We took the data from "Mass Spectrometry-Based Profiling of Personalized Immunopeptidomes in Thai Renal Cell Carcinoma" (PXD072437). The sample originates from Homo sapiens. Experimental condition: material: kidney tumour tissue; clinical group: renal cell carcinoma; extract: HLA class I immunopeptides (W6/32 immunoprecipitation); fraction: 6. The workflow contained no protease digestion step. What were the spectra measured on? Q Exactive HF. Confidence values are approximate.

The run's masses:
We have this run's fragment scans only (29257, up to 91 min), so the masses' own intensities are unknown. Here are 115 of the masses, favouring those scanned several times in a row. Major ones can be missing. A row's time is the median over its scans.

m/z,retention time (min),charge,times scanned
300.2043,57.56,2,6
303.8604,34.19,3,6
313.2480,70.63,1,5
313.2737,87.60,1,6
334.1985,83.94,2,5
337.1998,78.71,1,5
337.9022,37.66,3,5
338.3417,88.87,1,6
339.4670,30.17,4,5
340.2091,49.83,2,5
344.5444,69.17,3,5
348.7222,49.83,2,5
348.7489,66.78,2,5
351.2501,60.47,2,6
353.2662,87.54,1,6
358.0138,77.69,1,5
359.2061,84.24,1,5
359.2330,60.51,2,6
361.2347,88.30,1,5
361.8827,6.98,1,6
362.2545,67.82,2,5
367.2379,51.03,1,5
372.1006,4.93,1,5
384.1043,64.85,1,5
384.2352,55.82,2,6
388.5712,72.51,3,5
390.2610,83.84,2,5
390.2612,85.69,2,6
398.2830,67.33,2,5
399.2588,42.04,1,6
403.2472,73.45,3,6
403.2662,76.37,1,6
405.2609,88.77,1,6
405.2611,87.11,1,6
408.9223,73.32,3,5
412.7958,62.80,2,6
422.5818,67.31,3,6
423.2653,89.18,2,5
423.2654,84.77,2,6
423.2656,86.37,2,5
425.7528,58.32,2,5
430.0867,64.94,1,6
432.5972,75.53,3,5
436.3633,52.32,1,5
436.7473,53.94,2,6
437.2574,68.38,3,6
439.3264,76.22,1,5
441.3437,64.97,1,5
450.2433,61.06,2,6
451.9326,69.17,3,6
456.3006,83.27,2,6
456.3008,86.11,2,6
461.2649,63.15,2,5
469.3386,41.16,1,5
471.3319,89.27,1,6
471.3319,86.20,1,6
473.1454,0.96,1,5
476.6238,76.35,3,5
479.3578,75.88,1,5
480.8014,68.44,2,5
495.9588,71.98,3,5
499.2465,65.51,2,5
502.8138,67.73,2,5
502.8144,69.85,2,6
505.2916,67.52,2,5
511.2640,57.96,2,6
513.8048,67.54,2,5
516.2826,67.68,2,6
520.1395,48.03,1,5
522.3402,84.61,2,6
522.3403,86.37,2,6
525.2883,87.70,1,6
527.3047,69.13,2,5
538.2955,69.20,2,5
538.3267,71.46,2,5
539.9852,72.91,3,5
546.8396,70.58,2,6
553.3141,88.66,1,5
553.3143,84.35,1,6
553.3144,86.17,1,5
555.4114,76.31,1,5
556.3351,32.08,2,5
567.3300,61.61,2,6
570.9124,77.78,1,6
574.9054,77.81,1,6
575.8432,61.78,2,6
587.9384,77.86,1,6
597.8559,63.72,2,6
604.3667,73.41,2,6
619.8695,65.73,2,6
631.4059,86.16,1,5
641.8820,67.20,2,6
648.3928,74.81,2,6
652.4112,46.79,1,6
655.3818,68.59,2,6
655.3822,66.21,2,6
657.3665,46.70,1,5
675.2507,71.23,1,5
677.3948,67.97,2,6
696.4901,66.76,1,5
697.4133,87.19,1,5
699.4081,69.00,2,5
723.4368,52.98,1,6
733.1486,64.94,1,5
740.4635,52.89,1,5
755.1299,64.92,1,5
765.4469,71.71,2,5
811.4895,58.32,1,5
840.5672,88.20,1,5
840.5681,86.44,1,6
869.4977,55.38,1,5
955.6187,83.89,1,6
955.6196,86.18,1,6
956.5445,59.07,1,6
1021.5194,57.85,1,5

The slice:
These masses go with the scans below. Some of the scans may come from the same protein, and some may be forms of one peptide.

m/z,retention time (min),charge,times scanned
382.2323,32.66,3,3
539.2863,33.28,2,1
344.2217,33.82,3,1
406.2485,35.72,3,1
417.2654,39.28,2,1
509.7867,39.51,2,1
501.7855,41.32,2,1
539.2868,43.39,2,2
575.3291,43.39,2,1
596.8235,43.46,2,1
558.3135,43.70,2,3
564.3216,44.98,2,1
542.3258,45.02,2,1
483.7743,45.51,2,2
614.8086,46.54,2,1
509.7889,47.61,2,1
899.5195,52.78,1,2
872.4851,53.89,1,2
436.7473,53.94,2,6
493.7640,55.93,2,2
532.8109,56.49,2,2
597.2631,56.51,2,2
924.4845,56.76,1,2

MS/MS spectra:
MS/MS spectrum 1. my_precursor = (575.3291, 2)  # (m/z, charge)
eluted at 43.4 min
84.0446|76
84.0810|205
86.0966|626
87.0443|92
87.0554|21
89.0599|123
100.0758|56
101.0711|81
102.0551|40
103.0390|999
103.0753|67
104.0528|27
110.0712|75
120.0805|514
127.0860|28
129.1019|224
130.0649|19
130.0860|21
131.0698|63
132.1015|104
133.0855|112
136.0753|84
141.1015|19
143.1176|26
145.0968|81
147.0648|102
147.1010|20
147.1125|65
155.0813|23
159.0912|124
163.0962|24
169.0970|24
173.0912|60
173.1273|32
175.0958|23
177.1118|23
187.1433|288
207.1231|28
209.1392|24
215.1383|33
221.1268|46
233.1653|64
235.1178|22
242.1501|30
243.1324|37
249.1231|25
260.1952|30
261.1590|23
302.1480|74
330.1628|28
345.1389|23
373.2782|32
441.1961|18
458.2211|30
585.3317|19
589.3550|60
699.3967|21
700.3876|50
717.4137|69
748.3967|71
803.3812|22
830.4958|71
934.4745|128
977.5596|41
Assignments: L/I immonium (86.0966), F immonium (120.0805), y1-H2O (129.1019), K-NH3 immonium (84.0810), Q immonium (101.0711), a2 (145.0968), Q-NH3 immonium (84.0446), b3-H2O (302.1480), y7 (830.4958), y6 (717.4137), y1 (147.1125), y5 (589.3550), b2 (173.0912), y6-NH3 (700.3876), y8 (977.5596), y3 (373.2782), int. LQTD (458.2211), y2 (260.1952), int. TDL (330.1628), int. QTD (345.1389), b2-H2O (155.0813), y1-NH3 (130.0860), y6-H2O (699.3967)
Peptide: ATFLQTDLLK, probability 0.99
Source protein: Zinc finger ZZ-type and EF-hand domain-containing protein 1 (ZZEF1, O43149)

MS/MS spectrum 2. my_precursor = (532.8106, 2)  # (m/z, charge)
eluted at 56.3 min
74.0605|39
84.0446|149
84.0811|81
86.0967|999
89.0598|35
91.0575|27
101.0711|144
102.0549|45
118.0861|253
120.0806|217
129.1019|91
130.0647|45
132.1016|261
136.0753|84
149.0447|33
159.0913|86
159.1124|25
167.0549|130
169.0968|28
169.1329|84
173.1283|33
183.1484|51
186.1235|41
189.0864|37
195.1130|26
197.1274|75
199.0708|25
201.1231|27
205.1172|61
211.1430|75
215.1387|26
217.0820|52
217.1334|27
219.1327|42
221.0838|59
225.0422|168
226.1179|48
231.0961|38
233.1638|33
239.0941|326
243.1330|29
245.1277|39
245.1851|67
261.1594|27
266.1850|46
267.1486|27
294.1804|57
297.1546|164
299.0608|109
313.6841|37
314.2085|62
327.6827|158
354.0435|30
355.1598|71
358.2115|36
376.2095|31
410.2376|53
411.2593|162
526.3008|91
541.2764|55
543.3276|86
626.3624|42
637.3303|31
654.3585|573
Assignments: L/I immonium (86.0967), b6 (654.3585), y1 (118.0861), F immonium (120.0806), int. PAQ (297.1546), y4 (411.2593), Q-NH3 immonium (84.0446), Q immonium (101.0711), b5 (526.3008), int. PV-CO (169.1329), b2 (211.1430), int. PV (197.1274), y3 (314.2085), int. PPV (294.1804), int. PFPAQ (541.2764), a2 (183.1484), int. QP (226.1179), a6 (626.3624), int. PF (245.1277), b3 (358.2115), b6-NH3 (637.3303), int. PA (169.0968), int. PF-CO (217.1334), int. PP (195.1130)
Peptide: LPFPAQPPVV, probability 0.99
Source protein: RNA-binding protein 26 (RBM26, Q5T8P6)

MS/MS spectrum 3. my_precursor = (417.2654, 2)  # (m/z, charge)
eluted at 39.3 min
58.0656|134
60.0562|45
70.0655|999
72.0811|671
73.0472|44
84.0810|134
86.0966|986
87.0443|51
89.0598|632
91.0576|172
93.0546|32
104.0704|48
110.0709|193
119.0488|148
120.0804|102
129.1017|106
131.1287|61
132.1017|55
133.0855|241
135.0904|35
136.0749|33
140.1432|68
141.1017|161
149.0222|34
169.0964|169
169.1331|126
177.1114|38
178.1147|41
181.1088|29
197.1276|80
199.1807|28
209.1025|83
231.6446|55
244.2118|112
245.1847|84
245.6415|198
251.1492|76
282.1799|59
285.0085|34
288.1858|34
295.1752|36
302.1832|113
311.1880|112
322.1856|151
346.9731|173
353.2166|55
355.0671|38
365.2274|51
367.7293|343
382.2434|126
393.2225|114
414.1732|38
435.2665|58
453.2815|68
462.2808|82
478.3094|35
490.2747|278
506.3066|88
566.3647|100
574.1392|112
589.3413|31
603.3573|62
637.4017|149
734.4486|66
Assignments: P immonium (70.0655), L/I immonium (86.0966), V immonium (72.0811), y7++ (367.7293), int. PAIAH (490.2747), H immonium (110.0709), int. PA (169.0964), int. PA-CO (141.1017), int. IAH (322.1856), y6 (637.4017), y3 (382.2434), a2 (169.1331), int. AIAH (393.2225), y5 (566.3647), y2 (245.1847), int. AH (209.1025), b2 (197.1276), int. HL (251.1492), y4 (453.2815), y7 (734.4486), int. PAIAHL (603.3573), int. PAI (282.1799), y4-H2O (435.2665), y1 (132.1017), int. PAIA (353.2166), b6++ (295.1752), b6 (589.3413), int. AH-CO (181.1088)
Peptide: VPAIAHLI, probability 0.99
Source protein: Probable serine carboxypeptidase CPVL (CPVL, Q9H3G5)

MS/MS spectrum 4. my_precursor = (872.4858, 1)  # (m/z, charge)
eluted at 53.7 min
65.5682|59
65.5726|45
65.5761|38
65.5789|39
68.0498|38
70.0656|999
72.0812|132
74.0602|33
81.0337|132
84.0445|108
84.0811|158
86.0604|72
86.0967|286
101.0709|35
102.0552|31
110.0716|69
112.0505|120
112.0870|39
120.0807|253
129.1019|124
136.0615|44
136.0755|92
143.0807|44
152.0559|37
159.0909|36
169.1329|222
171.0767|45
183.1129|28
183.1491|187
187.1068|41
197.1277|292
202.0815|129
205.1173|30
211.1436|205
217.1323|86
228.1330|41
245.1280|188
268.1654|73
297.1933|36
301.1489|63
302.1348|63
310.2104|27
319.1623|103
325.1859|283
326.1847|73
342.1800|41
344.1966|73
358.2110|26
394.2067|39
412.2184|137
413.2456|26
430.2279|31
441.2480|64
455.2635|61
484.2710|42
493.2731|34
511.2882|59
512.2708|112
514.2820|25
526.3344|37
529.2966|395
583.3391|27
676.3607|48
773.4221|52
Assignments: P immonium (70.0656), y5 (529.2966), b2 (197.1277), L/I immonium (86.0967), int. PLN (325.1859), F immonium (120.0807), a2 (169.1329), int. PL (211.1436), int. PF (245.1280), int. PL-CO (183.1491), int. PLNS (412.2184), V immonium (72.0812), int. NS (202.0815), y5-NH3 (512.2708), y3 (319.1623), int. PF-CO (217.1323), b3 (344.1966), b4 (441.2480), y3-H2O (301.1489), int. PFPL (455.2635), y5-H2O (511.2882), y7 (773.4221), y6 (676.3607), y2-H2O (187.1068), int. LN (228.1330), int. PFP (342.1800), y2 (205.1173), int. FPL (358.2110)
Peptide: VPFPLNSV, probability 0.99
Source protein: GPI ethanolamine phosphate transferase 1 (PIGN, O95427)

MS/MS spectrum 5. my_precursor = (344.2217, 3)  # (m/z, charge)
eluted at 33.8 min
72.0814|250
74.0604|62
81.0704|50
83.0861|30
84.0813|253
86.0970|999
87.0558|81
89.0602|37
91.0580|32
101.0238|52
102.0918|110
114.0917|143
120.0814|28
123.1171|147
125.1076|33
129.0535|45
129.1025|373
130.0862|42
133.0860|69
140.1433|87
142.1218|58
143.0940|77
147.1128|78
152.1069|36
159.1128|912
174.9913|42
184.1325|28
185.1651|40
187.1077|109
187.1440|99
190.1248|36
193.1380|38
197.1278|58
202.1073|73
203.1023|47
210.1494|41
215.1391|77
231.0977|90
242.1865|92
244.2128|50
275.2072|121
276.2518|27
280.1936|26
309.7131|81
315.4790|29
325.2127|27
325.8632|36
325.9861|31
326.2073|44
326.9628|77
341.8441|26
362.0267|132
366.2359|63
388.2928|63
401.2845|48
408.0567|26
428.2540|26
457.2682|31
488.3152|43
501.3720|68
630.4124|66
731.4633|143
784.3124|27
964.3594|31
Assignments: L/I immonium (86.0970), a2 (159.1128), y1-H2O (129.1025), K-NH3 immonium (84.0813), V immonium (72.0814), y6 (731.4633), y2 (275.2072), b2 (187.1077), int. LT-CO (187.1440), int. LK (242.1865), int. TE (231.0977), y1 (147.1128), int. LT (215.1391), y4 (501.3720), y5 (630.4124), y3 (388.2928), y6++ (366.2359), y1++ (74.0604), int. LT-H2O (197.1278), int. TE-CO (203.1023), y1-NH3 (130.0862), int. LTEL (457.2682)
Peptide: SVLTELLKK, probability 0.99
Source protein: Zinc finger ZZ-type and EF-hand domain-containing protein 1 (ZZEF1, O43149)

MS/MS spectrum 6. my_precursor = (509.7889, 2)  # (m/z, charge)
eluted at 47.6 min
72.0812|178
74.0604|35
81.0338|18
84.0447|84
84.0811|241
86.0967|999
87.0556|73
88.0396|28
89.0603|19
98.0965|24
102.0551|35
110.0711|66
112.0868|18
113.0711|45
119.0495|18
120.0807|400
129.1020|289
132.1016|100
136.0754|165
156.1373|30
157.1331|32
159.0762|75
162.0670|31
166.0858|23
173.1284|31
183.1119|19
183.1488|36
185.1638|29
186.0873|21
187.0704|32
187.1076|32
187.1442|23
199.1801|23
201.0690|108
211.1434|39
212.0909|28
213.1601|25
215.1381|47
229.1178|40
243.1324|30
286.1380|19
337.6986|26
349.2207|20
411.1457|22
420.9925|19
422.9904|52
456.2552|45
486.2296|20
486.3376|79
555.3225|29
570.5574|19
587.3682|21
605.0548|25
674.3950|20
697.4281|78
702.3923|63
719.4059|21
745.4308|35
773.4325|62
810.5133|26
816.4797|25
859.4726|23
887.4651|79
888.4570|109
Assignments: L/I immonium (86.0967), F immonium (120.0807), V immonium (72.0812), y1 (132.1016), b8 (887.4651), a2 (159.0762), N immonium (87.0556), b6 (702.3923), b7 (773.4325), b4 (456.2552), y2-NH3 (229.1178), a7 (745.4308), b2 (187.0704), b5 (555.3225), a1 (88.0396), a8 (859.4726), int. AN (186.0873), a6 (674.3950), R-NH3 immonium (112.0868)
Peptide: DAIRVFANI, probability 0.99
Source protein: Eukaryotic translation initiation factor 3 subunit L (EIF3L, Q9Y262)

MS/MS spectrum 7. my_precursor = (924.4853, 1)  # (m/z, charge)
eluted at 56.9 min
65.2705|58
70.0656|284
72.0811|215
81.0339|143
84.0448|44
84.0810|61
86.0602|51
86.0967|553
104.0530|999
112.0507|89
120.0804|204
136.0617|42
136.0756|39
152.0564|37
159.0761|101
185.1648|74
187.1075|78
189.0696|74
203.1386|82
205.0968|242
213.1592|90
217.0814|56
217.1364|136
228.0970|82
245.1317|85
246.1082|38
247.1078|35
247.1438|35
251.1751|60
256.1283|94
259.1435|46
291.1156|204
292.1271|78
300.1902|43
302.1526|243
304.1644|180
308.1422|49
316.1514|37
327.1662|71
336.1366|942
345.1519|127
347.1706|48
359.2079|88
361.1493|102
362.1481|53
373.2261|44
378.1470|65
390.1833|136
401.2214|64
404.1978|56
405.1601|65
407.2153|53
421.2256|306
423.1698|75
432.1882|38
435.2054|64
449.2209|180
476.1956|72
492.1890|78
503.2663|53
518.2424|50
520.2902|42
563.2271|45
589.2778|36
Assignments: M immonium (104.0530), b3 (336.1366), L/I immonium (86.0967), a4 (421.2256), int. GMI (302.1526), b2 (205.0968), V immonium (72.0811), F immonium (120.0804), b4 (449.2209), int. MI-CO (217.1364), int. SA (159.0761), int. IV (213.1592), int. MI (245.1317), y2 (203.1386), int. SSA-H2O (228.0970), int. VS (187.1075), int. GM (189.0696), int. IV-CO (185.1648), int. GMIV (401.2214), a3 (308.1422), int. IVS (300.1902), int. SSA (246.1082)
Peptide: FGMIVSSAL, probability 0.95
Source protein: Signal peptidase complex catalytic subunit SEC11A (SEC11A, P67812) (or a close relative)

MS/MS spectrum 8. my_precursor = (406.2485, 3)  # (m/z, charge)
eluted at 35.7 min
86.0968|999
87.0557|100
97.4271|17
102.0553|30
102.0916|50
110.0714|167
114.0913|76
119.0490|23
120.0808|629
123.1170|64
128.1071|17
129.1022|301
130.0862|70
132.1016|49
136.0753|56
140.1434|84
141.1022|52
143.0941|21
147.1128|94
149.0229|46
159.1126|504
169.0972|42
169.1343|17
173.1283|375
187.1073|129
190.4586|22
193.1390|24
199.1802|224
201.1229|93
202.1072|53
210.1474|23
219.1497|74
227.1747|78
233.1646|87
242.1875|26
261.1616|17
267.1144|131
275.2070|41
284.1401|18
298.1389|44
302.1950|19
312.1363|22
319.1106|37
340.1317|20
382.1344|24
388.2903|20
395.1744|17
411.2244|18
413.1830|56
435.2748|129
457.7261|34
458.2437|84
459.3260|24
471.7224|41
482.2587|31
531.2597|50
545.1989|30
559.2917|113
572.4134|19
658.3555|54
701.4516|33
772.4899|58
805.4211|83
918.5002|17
Assignments: L/I immonium (86.0968), F immonium (120.0808), a2 (173.1283), y1-H2O (129.1022), y8++ (435.2748), y1 (147.1128), b2 (201.1229), y1-NH3 (130.0862), y7 (772.4899), int. PA-CO (141.1022), int. PAE (298.1389), int. PA (169.0972), y2 (275.2070), y6 (701.4516), int. PAELA (482.2587), E immonium (102.0553), int. LK (242.1875), y4 (459.3260), y3 (388.2903), y5 (572.4134), int. PAEL (411.2244)
Peptide: SLFPAELALKK, probability 0.99
Source protein: Pseudouridylate synthase TRUB1 (TRUB1, Q8WWH5)

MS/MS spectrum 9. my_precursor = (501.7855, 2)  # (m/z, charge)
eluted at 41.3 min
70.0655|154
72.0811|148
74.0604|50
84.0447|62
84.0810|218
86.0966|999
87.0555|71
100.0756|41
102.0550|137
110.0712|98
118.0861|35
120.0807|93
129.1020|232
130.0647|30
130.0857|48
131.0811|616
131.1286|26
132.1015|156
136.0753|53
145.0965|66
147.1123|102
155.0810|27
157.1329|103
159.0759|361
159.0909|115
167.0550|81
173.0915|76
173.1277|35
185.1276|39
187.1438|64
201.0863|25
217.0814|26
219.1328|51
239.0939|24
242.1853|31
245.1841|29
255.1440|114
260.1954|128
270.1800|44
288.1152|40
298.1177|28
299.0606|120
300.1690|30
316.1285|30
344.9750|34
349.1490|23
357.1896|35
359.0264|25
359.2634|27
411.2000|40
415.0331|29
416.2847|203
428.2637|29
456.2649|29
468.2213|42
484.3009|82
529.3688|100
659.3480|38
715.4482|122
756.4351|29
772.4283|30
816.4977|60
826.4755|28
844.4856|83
Assignments: L/I immonium (86.0966), a2 (131.0811), b2 (159.0759), y1-H2O (129.1020), K-NH3 immonium (84.0810), y4 (416.2847), V immonium (72.0811), E immonium (102.0550), y2 (260.1954), y6 (715.4482), W immonium (159.0909), y1 (147.1123), y5 (529.3688), y7 (844.4856), int. AE-CO (173.0915), E-H2O immonium (84.0447), y1-NH3 (130.0857), int. LGV (270.1800), b3 (288.1152), int. WLG (357.1896), y2-H2O (242.1853), int. WL (300.1690), int. EW (316.1285), y7-H2O (826.4755), int. EW-H2O (298.1177), y3 (359.2634), int. AE (201.0863)
Peptide: SAEWLGVLK, probability 0.99
Source protein: Mediator of RNA polymerase II transcription subunit 12 (MED12, Q93074)

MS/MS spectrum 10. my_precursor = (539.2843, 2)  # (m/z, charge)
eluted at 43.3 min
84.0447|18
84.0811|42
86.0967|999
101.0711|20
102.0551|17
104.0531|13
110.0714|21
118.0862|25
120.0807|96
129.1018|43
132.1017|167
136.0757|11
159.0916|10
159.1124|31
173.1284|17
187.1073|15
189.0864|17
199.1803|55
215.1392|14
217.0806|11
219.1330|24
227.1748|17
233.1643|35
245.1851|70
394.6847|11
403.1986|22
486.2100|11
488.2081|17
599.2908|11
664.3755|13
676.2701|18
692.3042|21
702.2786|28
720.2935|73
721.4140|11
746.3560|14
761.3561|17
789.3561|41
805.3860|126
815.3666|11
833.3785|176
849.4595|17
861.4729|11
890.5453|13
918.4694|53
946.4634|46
Assignments: L/I immonium (86.0967), b7 (833.3785), y1 (132.1017), a7 (805.3860), b6 (720.2935), y2 (245.1851), a8 (918.4694), b8 (946.4634), b6-H2O (702.2786), a6 (692.3042), E-H2O immonium (84.0447), b4 (488.2081), E immonium (102.0551), y2-H2O (227.1748), a2 (189.0864), int. TL (215.1392), M immonium (104.0531), b7-H2O (815.3666), b2 (217.0806)
Peptide: SEDRMTLLL, probability 0.98
Source protein: Centromere protein H (CENPH, Q9H3R5)

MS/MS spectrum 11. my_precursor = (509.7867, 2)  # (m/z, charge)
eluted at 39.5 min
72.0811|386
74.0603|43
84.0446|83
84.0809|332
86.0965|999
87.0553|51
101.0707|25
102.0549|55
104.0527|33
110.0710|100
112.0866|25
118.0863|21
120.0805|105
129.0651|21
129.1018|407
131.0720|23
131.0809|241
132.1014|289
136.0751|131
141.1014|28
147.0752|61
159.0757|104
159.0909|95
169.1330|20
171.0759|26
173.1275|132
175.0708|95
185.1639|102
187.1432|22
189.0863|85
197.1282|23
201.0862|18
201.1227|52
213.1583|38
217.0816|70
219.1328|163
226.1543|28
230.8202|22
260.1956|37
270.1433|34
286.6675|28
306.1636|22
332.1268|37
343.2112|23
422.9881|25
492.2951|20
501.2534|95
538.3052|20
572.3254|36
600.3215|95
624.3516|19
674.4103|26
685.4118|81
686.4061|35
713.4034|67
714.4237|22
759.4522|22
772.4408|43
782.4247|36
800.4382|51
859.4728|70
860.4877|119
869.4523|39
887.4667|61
Assignments: L/I immonium (86.0965), V immonium (72.0811), y1 (132.1014), a2 (131.0809), y2 (219.1328), y7 (860.4877), b2 (159.0757), int. VI-CO (185.1639), int. SS (175.0708), b5 (600.3215), W immonium (159.0909), b4 (501.2534), a6 (685.4118), a8 (859.4728), b6 (713.4034), int. SS-CO (147.0752), b8 (887.4667), y2-H2O (201.1227), b7 (800.4382), a7 (772.4408), b8-H2O (869.4523), int. VI (213.1583), a5 (572.3254), b7-H2O (782.4247), y6 (674.4103), R-NH3 immonium (112.0866), y3 (306.1636)
Peptide: SAWRVISSI, probability 0.99
Source protein: 14-3-3 protein theta (YWHAQ, P27348)

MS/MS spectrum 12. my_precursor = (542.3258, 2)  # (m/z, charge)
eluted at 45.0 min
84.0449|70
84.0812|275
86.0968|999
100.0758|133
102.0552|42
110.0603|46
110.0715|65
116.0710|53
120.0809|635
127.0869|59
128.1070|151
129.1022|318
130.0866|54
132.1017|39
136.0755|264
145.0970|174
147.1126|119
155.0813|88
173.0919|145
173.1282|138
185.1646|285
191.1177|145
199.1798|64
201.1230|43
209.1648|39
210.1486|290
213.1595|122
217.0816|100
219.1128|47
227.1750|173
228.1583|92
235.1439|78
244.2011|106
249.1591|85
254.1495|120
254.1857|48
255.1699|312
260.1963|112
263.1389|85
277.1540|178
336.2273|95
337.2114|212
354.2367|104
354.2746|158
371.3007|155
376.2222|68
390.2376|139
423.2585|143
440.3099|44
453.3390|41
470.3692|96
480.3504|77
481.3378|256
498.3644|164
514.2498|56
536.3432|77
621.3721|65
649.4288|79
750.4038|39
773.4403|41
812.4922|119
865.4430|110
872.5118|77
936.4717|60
Assignments: L/I immonium (86.0968), y1-H2O (129.1022), K-NH3 immonium (84.0812), Y immonium (136.0755), a2 (145.0970), b2 (173.0919), y3 (423.2585), int. YLI (390.2376), b3-H2O (254.1495), y1 (147.1126), y6 (812.4922), y2 (260.1963), b2-H2O (155.0813), y5 (649.4288), y4 (536.3432), int. VYL (376.2222), y1-NH3 (130.0866)
Peptide: ATVYLIYLK, probability 0.99
Source protein: ER lumen protein-retaining receptor 2 (KDELR2, P33947)

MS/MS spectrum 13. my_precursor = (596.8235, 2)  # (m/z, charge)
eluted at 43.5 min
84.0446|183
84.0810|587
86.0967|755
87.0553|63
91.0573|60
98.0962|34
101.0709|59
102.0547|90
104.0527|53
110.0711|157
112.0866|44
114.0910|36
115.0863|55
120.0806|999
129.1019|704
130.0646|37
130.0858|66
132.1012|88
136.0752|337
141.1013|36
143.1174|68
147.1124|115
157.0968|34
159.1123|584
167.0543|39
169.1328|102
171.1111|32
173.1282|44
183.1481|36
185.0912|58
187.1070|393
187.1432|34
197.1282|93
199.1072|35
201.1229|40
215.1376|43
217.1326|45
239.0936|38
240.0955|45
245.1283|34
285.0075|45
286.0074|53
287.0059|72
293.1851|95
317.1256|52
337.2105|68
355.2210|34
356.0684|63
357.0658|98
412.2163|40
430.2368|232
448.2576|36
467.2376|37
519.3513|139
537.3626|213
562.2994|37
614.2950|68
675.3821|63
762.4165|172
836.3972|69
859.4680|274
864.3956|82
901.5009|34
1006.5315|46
Assignments: F immonium (120.0806), L/I immonium (86.0967), y1-H2O (129.1019), K-NH3 immonium (84.0810), a2 (159.1123), b2 (187.1070), y8 (859.4680), y8++ (430.2368), y7 (762.4165), y1 (147.1124), int. PSLNMA (614.2950), int. AV-CO (143.1174), y1-NH3 (130.0858), y6 (675.3821), N immonium (87.0553), int. PS (185.0912), M immonium (104.0527), int. NMA (317.1256), y9 (1006.5315), int. FP-CO (217.1326), int. SL-CO (173.1282), int. SL (201.1229), int. PSLN (412.2163), y5 (562.2994), y4 (448.2576), int. FP (245.1283), int. PS-CO (157.0968), int. AV (171.1111)
Peptide: SVFPSLNMAVK, probability 0.99
Source protein: Bridging integrator 3 (BIN3, Q9NQY0)

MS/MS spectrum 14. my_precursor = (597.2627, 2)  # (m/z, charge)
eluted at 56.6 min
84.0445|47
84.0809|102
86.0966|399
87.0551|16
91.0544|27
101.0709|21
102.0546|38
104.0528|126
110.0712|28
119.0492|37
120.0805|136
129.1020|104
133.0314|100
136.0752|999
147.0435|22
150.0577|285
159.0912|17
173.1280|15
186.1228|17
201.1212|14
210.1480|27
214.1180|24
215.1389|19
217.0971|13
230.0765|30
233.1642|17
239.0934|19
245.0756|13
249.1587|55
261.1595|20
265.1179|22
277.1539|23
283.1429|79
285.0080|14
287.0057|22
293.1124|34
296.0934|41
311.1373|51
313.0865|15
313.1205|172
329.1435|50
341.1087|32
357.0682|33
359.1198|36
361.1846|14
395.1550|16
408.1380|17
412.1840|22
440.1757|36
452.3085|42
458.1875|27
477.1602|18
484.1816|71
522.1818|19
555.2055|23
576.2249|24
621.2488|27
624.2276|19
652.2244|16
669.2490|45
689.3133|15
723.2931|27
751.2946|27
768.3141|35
Assignments: Y immonium (136.0752), L/I immonium (86.0966), y1 (150.0577), y2 (313.1205), F immonium (120.0805), M immonium (104.0528), a2 (283.1429), int. LY-CO (249.1587), b2 (311.1373), int. DNV (329.1435), E-H2O immonium (84.0445), b5 (669.2490), E immonium (102.0546), b3 (440.1757), int. EDN (359.1198), b6 (768.3141), int. YE (293.1124), int. EDN-H2O (341.1087), int. DN (230.0765), b6-NH3 (751.2946), int. EDNV (458.1875), int. NV (214.1180), int. LY (277.1539), b4 (555.2055), int. YE-CO (265.1179), a3 (412.1840), int. YEDN (522.1818), int. YED (408.1380), int. NV-CO (186.1228), b5-NH3 (652.2244), N immonium (87.0551), int. ED (245.0756)
Peptide: FYEDNVLYM, probability 0.99
Source protein: Adenosine deaminase 2 (ADA2, Q9NZK5)

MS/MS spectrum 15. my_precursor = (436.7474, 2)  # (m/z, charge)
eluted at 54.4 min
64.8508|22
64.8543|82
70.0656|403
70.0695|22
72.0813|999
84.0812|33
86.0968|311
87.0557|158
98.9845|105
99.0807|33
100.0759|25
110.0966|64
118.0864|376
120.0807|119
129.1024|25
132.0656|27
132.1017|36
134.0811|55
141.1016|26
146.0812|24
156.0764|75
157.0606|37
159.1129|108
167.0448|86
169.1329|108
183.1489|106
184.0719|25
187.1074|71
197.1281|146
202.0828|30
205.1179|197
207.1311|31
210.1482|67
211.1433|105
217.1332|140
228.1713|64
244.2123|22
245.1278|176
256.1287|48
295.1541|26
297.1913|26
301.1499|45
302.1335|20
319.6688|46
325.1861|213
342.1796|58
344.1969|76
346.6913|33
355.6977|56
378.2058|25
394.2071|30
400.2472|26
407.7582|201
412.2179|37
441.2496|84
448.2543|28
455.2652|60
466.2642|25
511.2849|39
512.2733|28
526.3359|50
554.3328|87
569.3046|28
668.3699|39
The same neutral mass as scan 4, at another charge. The peaks in common include scan 4's b2, b3, b4 and y2.
Assignments: V immonium (72.0813), P immonium (70.0656), y1 (118.0864), L/I immonium (86.0968), int. PLN (325.1861), y2 (205.1179), int. PF (245.1278), N immonium (87.0557), b2 (197.1281), int. PF-CO (217.1332), F immonium (120.0807), a2 (169.1329), int. PL-CO (183.1489), int. PL (211.1433), b5 (554.3328), b4 (441.2496), b3 (344.1969), y2-H2O (187.1074), int. PFPL (455.2652), int. PFP (342.1796), a5 (526.3359), y3-H2O (301.1499), b6 (668.3699), y5-H2O (511.2849), int. PLNS (412.2179), int. NS (202.0828), y5-NH3 (512.2733), int. PFPLN (569.3046), int. NS-H2O (184.0719), y1-H2O (100.0759), y3-NH3 (302.1335)
Peptide: VPFPLNSV, probability 0.98
Source protein: GPI ethanolamine phosphate transferase 1 (PIGN, O95427)

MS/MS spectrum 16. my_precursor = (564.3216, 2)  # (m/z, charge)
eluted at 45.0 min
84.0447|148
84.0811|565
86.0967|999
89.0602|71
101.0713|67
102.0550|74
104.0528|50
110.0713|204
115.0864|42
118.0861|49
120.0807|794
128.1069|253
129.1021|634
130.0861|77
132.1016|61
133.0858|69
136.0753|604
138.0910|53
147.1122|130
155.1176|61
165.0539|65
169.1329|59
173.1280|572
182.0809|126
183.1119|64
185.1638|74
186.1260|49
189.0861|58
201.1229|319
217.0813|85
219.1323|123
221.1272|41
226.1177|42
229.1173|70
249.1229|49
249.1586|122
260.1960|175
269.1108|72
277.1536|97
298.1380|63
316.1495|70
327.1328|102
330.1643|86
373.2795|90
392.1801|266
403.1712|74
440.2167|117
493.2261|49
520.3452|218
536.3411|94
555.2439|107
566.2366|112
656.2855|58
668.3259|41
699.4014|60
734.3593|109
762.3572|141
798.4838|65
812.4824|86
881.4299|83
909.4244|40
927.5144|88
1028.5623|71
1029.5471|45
Assignments: L/I immonium (86.0967), y1-H2O (129.1021), Y immonium (136.0753), a2 (173.1280), K-NH3 immonium (84.0811), b2 (201.1229), int. DLY (392.1801), y2 (260.1960), y1 (147.1122), int. LYY (440.2167), int. DLYY (555.2439), y4 (536.3411), y3 (373.2795), y7 (927.5144), int. TDL (330.1643), y6 (812.4824), y1-NH3 (130.0861), y8 (1028.5623), b3 (316.1495), b2-H2O (183.1119), b3-H2O (298.1380), y5 (699.4014), int. TDLY (493.2261)
Peptide: VTDLYYILK, probability 0.99
Source protein: LIM domain-binding protein 2 (LDB2, O43679)

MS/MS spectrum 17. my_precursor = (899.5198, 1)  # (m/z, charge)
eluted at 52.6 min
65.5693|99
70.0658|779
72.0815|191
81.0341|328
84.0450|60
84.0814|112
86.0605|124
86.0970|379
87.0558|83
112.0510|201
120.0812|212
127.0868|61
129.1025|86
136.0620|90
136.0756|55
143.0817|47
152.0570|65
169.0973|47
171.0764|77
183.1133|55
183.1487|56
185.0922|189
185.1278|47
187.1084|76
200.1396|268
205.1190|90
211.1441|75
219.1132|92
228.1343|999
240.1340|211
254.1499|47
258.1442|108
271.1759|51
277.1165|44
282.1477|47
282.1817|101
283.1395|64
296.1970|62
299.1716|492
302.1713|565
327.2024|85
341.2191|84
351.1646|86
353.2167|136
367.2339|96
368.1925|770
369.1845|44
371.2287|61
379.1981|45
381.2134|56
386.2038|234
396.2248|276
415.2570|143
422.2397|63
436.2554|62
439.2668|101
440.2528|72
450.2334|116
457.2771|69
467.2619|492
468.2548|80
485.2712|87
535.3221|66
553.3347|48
Assignments: b2 (228.1343), P immonium (70.0658), b4-H2O (368.1925), y3 (302.1713), b3 (299.1716), b5-H2O (467.2619), L/I immonium (86.0970), a2 (200.1396), b4 (386.2038), int. ASV-H2O (240.1340), V immonium (72.0815), int. PS (185.0922), y4 (415.2570), int. ASV (258.1442), y2 (205.1190), b5 (485.2712), a1 (87.0558), y2-H2O (187.1084), int. LP (211.1441), a5 (457.2771), int. LASV (371.2287), int. LP-CO (183.1487), a3 (271.1759), int. LA (185.1278)
Peptide: NLASVLPSV, probability 0.99
Source protein: Ribonucleoprotein PTB-binding 2 (RAVER2, Q9HCJ3)

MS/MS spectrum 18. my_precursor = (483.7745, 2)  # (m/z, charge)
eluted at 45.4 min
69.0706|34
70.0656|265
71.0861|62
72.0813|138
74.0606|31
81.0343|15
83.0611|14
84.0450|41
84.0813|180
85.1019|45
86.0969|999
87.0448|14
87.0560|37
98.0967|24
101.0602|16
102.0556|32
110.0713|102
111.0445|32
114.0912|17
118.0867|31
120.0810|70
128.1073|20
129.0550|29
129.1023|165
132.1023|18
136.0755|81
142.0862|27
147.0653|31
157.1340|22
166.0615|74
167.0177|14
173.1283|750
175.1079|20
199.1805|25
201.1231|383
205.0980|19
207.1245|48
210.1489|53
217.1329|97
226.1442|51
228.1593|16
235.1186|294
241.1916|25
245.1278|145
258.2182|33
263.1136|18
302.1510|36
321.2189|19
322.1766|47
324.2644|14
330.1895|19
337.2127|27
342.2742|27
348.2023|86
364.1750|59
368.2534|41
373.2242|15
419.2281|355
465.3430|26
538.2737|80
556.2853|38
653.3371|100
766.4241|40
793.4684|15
Assignments: L/I immonium (86.0969), a2 (173.1283), b2 (201.1231), y4 (419.2281), int. PH (235.1186), P immonium (70.0656), int. PF (245.1278), V immonium (72.0813), H immonium (110.0713), y6 (653.3371), int. PF-CO (217.1329), int. IPH (348.2023), F immonium (120.0810), int. PH-CO (207.1245), y3 (322.1766), y7 (766.4241), y5 (556.2853), int. PFG (302.1510), y1 (118.0867), y2 (175.1079), int. FG (205.0980)
Peptide: SLIPHPFGV, probability 0.99
Source protein: Low-density lipoprotein receptor-related protein 2 (LRP2, P98164)

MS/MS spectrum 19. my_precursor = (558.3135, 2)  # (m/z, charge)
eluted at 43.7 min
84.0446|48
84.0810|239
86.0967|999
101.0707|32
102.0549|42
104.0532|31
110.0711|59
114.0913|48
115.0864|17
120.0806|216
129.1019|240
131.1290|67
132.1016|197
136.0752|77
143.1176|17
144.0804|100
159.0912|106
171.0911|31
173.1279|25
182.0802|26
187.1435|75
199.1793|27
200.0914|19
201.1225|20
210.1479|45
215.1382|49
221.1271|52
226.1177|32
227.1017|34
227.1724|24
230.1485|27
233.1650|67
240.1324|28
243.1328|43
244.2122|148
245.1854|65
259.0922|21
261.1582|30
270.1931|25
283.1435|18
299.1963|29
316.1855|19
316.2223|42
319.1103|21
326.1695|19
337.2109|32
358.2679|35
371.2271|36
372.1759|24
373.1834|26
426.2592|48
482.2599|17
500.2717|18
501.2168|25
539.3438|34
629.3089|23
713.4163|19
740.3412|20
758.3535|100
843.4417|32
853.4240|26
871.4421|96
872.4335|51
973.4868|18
Assignments: L/I immonium (86.0967), K-NH3 immonium (84.0810), y1 (132.1016), b6 (758.3535), b7 (871.4421), y2 (245.1854), E-H2O immonium (84.0446), y1-H2O (114.0913), E immonium (102.0549), b3 (371.2271), y3 (358.2679), a7 (843.4417), b2-H2O (240.1324), a2 (230.1485), b7-H2O (853.4240), int. ELEE (501.2168), y2-H2O (227.1724), int. ELE (372.1759), b5 (629.3089), b6-H2O (740.3412), b4 (500.2717), b4-H2O (482.2599)
Peptide: KELEEELLL, probability 0.99
Source protein: Breast cancer anti-estrogen resistance protein 3 (BCAR3, O75815)

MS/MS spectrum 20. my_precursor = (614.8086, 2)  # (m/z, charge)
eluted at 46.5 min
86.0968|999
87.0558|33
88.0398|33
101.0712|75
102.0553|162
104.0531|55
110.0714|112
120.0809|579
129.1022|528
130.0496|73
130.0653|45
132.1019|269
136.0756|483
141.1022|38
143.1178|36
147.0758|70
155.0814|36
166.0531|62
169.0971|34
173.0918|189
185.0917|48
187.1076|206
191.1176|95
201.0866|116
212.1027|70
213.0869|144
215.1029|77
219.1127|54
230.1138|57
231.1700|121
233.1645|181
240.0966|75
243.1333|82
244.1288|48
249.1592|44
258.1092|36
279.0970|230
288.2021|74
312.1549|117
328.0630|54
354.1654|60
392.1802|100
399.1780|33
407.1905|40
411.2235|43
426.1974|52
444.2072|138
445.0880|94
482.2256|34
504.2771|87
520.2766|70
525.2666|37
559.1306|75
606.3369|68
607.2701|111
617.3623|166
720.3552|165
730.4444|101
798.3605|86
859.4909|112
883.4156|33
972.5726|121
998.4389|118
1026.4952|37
Assignments: L/I immonium (86.0968), Y immonium (136.0756), y1 (132.1019), a2 (173.0918), b6 (720.3552), E immonium (102.0553), b4 (444.2072), y2 (231.1700), b8 (998.4389), b3-NH3 (312.1549), b2 (201.0866), b5 (607.2701), int. DYL (392.1802), int. KDYL (520.2766), b4-H2O (426.1974), int. KDY (407.1905), b7 (883.4156), D immonium (88.0398)
Peptide: AEKDYLYDVL, probability 0.99
Source protein: Harmonin (USH1C, Q9Y6N9)

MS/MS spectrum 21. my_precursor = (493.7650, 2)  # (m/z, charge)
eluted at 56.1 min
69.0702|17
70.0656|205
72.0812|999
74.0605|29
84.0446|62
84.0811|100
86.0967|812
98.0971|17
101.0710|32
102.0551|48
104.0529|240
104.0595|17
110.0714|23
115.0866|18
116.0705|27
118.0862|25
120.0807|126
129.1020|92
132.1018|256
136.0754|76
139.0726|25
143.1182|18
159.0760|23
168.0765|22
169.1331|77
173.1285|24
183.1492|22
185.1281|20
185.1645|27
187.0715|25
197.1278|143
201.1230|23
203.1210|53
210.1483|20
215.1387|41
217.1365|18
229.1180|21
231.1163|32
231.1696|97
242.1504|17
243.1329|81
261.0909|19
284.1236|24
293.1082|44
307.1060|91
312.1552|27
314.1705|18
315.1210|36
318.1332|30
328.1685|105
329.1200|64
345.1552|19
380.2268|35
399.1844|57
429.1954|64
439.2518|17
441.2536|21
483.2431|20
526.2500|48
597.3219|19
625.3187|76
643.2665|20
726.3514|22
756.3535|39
Assignments: V immonium (72.0812), L/I immonium (86.0967), y1 (132.1018), M immonium (104.0529), P immonium (70.0656), int. PV (197.1278), int. PVM (328.1685), y2 (231.1696), b2 (243.1329), int. PV-CO (169.1331), b6 (625.3187), b4 (429.1954), E-H2O immonium (84.0446), int. VM-CO (203.1210), E immonium (102.0551), b5 (526.2500), a2 (215.1387), b7 (756.3535), int. VM (231.1163), int. DPV (312.1552), int. AD (187.0715), int. ADP (284.1236), int. AD-CO (159.0760), a6 (597.3219), b3 (314.1705)
Peptide: IEADPVMVL, probability 0.99
Source protein: Protein SCAI (SCAI, Q8N9R8)

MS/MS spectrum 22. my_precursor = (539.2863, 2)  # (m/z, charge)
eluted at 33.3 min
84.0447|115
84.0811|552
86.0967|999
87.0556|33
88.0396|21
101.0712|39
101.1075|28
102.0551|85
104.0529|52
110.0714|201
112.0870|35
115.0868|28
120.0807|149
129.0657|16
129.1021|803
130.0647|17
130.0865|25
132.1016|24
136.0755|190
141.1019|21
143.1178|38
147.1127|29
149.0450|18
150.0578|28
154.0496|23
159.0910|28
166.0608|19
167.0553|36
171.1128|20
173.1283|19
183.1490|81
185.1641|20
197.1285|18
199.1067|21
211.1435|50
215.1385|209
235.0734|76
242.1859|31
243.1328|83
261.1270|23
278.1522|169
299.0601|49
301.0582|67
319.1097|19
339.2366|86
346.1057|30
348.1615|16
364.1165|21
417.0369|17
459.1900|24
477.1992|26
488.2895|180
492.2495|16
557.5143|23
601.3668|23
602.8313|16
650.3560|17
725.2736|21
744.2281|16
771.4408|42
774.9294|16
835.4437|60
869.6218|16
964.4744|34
Assignments: L/I immonium (86.0967), K-NH3 immonium (84.0811), a2 (215.1385), y4 (488.2895), y2 (278.1522), E-H2O immonium (84.0447), int. PIK (339.2366), E immonium (102.0551), b2 (243.1328), y7 (835.4437), M immonium (104.0529), y7-CH4SO (771.4408), y8 (964.4744), int. ESM[Oxidation]-H2O (346.1057), K immonium (101.1075), y1 (150.0578), b4 (477.1992), b4-H2O (459.1900), y5 (601.3668), y2-NH3 (261.1270), int. ESM[Oxidation] (364.1165)
Peptide: LESM[Oxidation]IPIKM, probability 0.99
Source protein: Protein YIPF3 (YIPF3, Q9GZM5)

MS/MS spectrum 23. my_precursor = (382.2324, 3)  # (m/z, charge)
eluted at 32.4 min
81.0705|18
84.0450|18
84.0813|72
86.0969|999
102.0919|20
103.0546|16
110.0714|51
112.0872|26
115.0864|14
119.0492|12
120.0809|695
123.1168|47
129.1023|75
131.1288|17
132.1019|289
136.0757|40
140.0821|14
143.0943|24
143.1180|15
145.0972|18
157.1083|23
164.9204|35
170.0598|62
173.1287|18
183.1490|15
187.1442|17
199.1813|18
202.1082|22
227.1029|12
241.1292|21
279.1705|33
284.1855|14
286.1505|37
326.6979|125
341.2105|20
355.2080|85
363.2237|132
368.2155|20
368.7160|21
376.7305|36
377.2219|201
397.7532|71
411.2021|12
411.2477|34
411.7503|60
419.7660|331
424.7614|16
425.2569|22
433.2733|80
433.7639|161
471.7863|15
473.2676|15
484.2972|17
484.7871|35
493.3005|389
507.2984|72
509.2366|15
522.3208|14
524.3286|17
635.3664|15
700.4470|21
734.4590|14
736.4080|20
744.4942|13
Assignments: L/I immonium (86.0969), F immonium (120.0809), y4 (493.3005), y1 (132.1019), b6++ (377.2219), b7++ (433.7639), b5++ (326.6979), a3 (355.2080), b8++ (507.2984), b2 (286.1505), y2 (279.1705), R-NH3 immonium (112.0872), b6-H2O++ (368.2155), b6-NH3 (736.4080), E-H2O immonium (84.0450), b7-H2O++ (424.7614), b5-NH3 (635.3664), int. EP (227.1029)
Peptide: REPLRTIFL, probability 0.99
Source protein: Pleckstrin homology domain-containing family A member 2 (PLEKHA2, Q9HB19)

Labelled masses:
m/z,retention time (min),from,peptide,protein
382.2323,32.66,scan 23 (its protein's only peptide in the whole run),REPLRTIFL,PLEKHA2 (rests on one peptide)
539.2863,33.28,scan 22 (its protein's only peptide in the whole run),LESM[Oxidation]IPIKM,YIPF3 (rests on one peptide)
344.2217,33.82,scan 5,SVLTELLKK,ZZEF1
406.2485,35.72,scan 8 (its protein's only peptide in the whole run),SLFPAELALKK,TRUB1 (rests on one peptide)
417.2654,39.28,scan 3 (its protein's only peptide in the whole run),VPAIAHLI,CPVL (rests on one peptide)
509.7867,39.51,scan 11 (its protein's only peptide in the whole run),SAWRVISSI,YWHAQ (rests on one peptide)
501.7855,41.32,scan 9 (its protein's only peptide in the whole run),SAEWLGVLK,MED12 (rests on one peptide)
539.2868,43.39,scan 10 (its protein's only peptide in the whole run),SEDRMTLLL,CENPH (rests on one peptide)
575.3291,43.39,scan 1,ATFLQTDLLK,ZZEF1
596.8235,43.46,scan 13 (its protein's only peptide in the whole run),SVFPSLNMAVK,BIN3 (rests on one peptide)
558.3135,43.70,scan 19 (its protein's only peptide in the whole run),KELEEELLL,BCAR3 (rests on one peptide)
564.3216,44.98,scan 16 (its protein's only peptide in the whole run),VTDLYYILK,LDB2 (rests on one peptide)
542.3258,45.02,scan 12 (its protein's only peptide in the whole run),ATVYLIYLK,KDELR2 (rests on one peptide)
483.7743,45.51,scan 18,SLIPHPFGV,LRP2
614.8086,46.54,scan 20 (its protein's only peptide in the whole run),AEKDYLYDVL,USH1C (rests on one peptide)
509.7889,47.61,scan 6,DAIRVFANI,EIF3L
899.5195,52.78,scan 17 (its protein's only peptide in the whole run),NLASVLPSV,RAVER2 (rests on one peptide)
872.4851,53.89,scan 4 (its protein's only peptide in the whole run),VPFPLNSV,PIGN (rests on one peptide)
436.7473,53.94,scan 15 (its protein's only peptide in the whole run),VPFPLNSV,PIGN (rests on one peptide)
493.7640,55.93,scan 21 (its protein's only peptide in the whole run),IEADPVMVL,SCAI (rests on one peptide)
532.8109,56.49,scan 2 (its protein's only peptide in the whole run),LPFPAQPPVV,RBM26 (rests on one peptide)
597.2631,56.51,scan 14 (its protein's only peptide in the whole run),FYEDNVLYM,ADA2 (rests on one peptide)
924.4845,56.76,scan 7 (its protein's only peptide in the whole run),FGMIVSSAL,SEC11A (or a close relative) (rests on one peptide)

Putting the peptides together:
- Scans 1 and 5: 2 peptides of Zinc finger ZZ-type and EF-hand domain-containing protein 1 (ZZEF1, O43149). These scans cover residues 1059-1067 and 2373-2382 of its 2961 residues.